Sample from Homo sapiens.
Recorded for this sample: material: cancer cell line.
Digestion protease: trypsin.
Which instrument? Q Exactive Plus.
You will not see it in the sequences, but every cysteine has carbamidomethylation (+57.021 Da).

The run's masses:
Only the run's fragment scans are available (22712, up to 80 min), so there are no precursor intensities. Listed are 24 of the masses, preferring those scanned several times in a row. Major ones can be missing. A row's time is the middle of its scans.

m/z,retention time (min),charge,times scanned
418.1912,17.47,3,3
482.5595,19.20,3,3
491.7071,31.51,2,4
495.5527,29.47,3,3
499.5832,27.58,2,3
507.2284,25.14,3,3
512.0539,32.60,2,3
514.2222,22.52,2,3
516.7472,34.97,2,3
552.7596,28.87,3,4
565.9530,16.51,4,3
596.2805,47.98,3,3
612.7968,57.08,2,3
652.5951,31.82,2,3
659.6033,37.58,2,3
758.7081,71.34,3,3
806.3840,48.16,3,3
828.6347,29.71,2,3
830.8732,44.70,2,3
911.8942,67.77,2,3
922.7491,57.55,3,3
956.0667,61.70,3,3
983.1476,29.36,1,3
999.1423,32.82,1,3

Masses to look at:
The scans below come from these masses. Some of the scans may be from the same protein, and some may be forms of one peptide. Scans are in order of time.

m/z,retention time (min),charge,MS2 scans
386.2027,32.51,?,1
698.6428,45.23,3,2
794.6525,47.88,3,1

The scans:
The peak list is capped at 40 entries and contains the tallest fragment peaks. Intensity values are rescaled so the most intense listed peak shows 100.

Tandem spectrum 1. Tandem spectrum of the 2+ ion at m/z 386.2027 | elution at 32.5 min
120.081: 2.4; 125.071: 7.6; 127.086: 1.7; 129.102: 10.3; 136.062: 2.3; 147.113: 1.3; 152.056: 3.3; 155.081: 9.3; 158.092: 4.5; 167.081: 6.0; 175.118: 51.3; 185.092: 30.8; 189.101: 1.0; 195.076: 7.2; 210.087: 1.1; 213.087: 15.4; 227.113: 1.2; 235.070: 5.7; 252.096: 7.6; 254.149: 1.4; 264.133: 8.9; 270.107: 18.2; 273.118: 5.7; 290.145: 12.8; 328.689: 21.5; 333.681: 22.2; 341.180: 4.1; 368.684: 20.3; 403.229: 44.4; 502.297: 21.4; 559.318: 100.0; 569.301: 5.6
Putative peptide: DPGVLDR
Estimated probability: 0.99
From: Protein S100-A11 (S100A11, P31949)
Explained peaks: 127.086 -> PG-CO internal | 155.081 -> PG internal | 158.092 -> y1-NH3 | 175.118 -> y1 | 185.092 -> a2 | 195.076 -> b2-H2O | 213.087 -> b2 | 252.096 -> b3-H2O | 254.149 -> PGV internal | 270.107 -> b3 | 273.118 -> y2-NH3 | 290.145 -> y2 | 328.689 -> y6 2+ | 403.229 -> y3 | 502.297 -> y4 | 559.318 -> y5

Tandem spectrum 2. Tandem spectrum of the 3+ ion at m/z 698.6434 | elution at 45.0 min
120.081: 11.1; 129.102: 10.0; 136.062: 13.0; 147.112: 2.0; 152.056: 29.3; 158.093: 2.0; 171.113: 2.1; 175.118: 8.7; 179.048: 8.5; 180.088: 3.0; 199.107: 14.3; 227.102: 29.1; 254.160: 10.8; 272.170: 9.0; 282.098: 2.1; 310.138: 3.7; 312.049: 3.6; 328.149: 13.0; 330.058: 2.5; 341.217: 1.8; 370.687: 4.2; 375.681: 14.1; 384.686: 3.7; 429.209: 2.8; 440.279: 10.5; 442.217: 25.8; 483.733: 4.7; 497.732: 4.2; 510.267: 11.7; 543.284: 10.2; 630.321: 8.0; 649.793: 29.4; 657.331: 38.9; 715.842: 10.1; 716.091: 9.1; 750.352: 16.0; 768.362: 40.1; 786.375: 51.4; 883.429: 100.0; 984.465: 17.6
Putative peptide: RPTSTSSS[Phospho]PETPEFSTFR
Estimated probability: 0.80
Competing matches: RPTSTSS[Phospho]SPETPEFSTFR (0.15)
Positional isomers that this scan does not fully resolve.
From: Protein HIDE1 (HIDE1, A8MVS5)
Explained peaks (first sequence): 120.081 -> imm(F) | 158.093 -> y1-NH3 | 171.113 -> PT-CO internal | 175.118 -> y1 | 199.107 -> PT internal | 227.102 -> PE internal | 254.160 -> b2 | 310.138 -> PET-H2O internal | 328.149 -> PET internal | 384.686 -> y6-H2O 2+ | 442.217 -> y7 2+ | 483.733 -> y8-H2O 2+ | 510.267 -> y4 | 543.284 -> b5 | 630.321 -> b6 | 657.331 -> y5 | 768.362 -> y6-H2O | 786.375 -> y6 | 883.429 -> y7 | 984.465 -> y8

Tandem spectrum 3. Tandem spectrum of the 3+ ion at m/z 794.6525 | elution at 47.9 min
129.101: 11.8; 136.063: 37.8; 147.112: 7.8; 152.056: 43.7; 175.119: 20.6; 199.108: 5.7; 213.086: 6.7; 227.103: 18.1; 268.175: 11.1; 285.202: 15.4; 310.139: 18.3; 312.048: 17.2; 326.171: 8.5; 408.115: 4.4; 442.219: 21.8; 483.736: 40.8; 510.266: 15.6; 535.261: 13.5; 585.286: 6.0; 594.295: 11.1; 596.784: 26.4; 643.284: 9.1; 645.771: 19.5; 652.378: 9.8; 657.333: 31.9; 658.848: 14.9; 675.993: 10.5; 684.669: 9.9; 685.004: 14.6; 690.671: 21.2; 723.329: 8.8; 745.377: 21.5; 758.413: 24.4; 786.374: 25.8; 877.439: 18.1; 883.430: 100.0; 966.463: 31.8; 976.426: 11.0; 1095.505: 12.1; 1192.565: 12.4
Putative peptide: KRPTSTSS[Phospho]S[Phospho]PET[Phospho]PEFSTFR
Estimated probability: 0.45
Competing matches: KRPTS[Phospho]TSSS[Phospho]PET[Phospho]PEFSTFR (0.10); KRPTSTS[Phospho]SS[Phospho]PET[Phospho]PEFSTFR (0.10); KRPTST[Phospho]SSS[Phospho]PET[Phospho]PEFSTFR (0.05)
Positional isomers that this scan does not fully resolve.
From: Protein HIDE1 (HIDE1, A8MVS5), if the peptide is right
Explained peaks (first sequence): 175.119 -> y1 | 199.108 -> PT internal | 227.103 -> PE internal | 268.175 -> b2-NH3 | 285.202 -> b2 | 408.115 -> PET[Phospho] internal | 442.219 -> y7 2+ | 483.736 -> y8-H3PO4 2+ | 510.266 -> y4 | 596.784 -> y10-H3PO4 2+ | 645.771 -> y10 2+ | 657.333 -> y5 | 758.413 -> b7 | 786.374 -> y6 | 883.430 -> y7 | 966.463 -> y8-H3PO4 | 1095.505 -> y9-H3PO4 | 1192.565 -> y10-H3PO4

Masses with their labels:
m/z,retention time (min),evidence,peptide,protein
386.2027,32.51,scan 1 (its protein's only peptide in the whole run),DPGVLDR,S100A11 (rests on one peptide)
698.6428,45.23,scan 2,RPTSTSSS[Phospho]PETPEFSTFR (site uncertain),HIDE1
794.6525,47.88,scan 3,KRPTSTSS[Phospho]S[Phospho]PET[Phospho]PEFSTFR (only a guess),"HIDE1, if the peptide is right"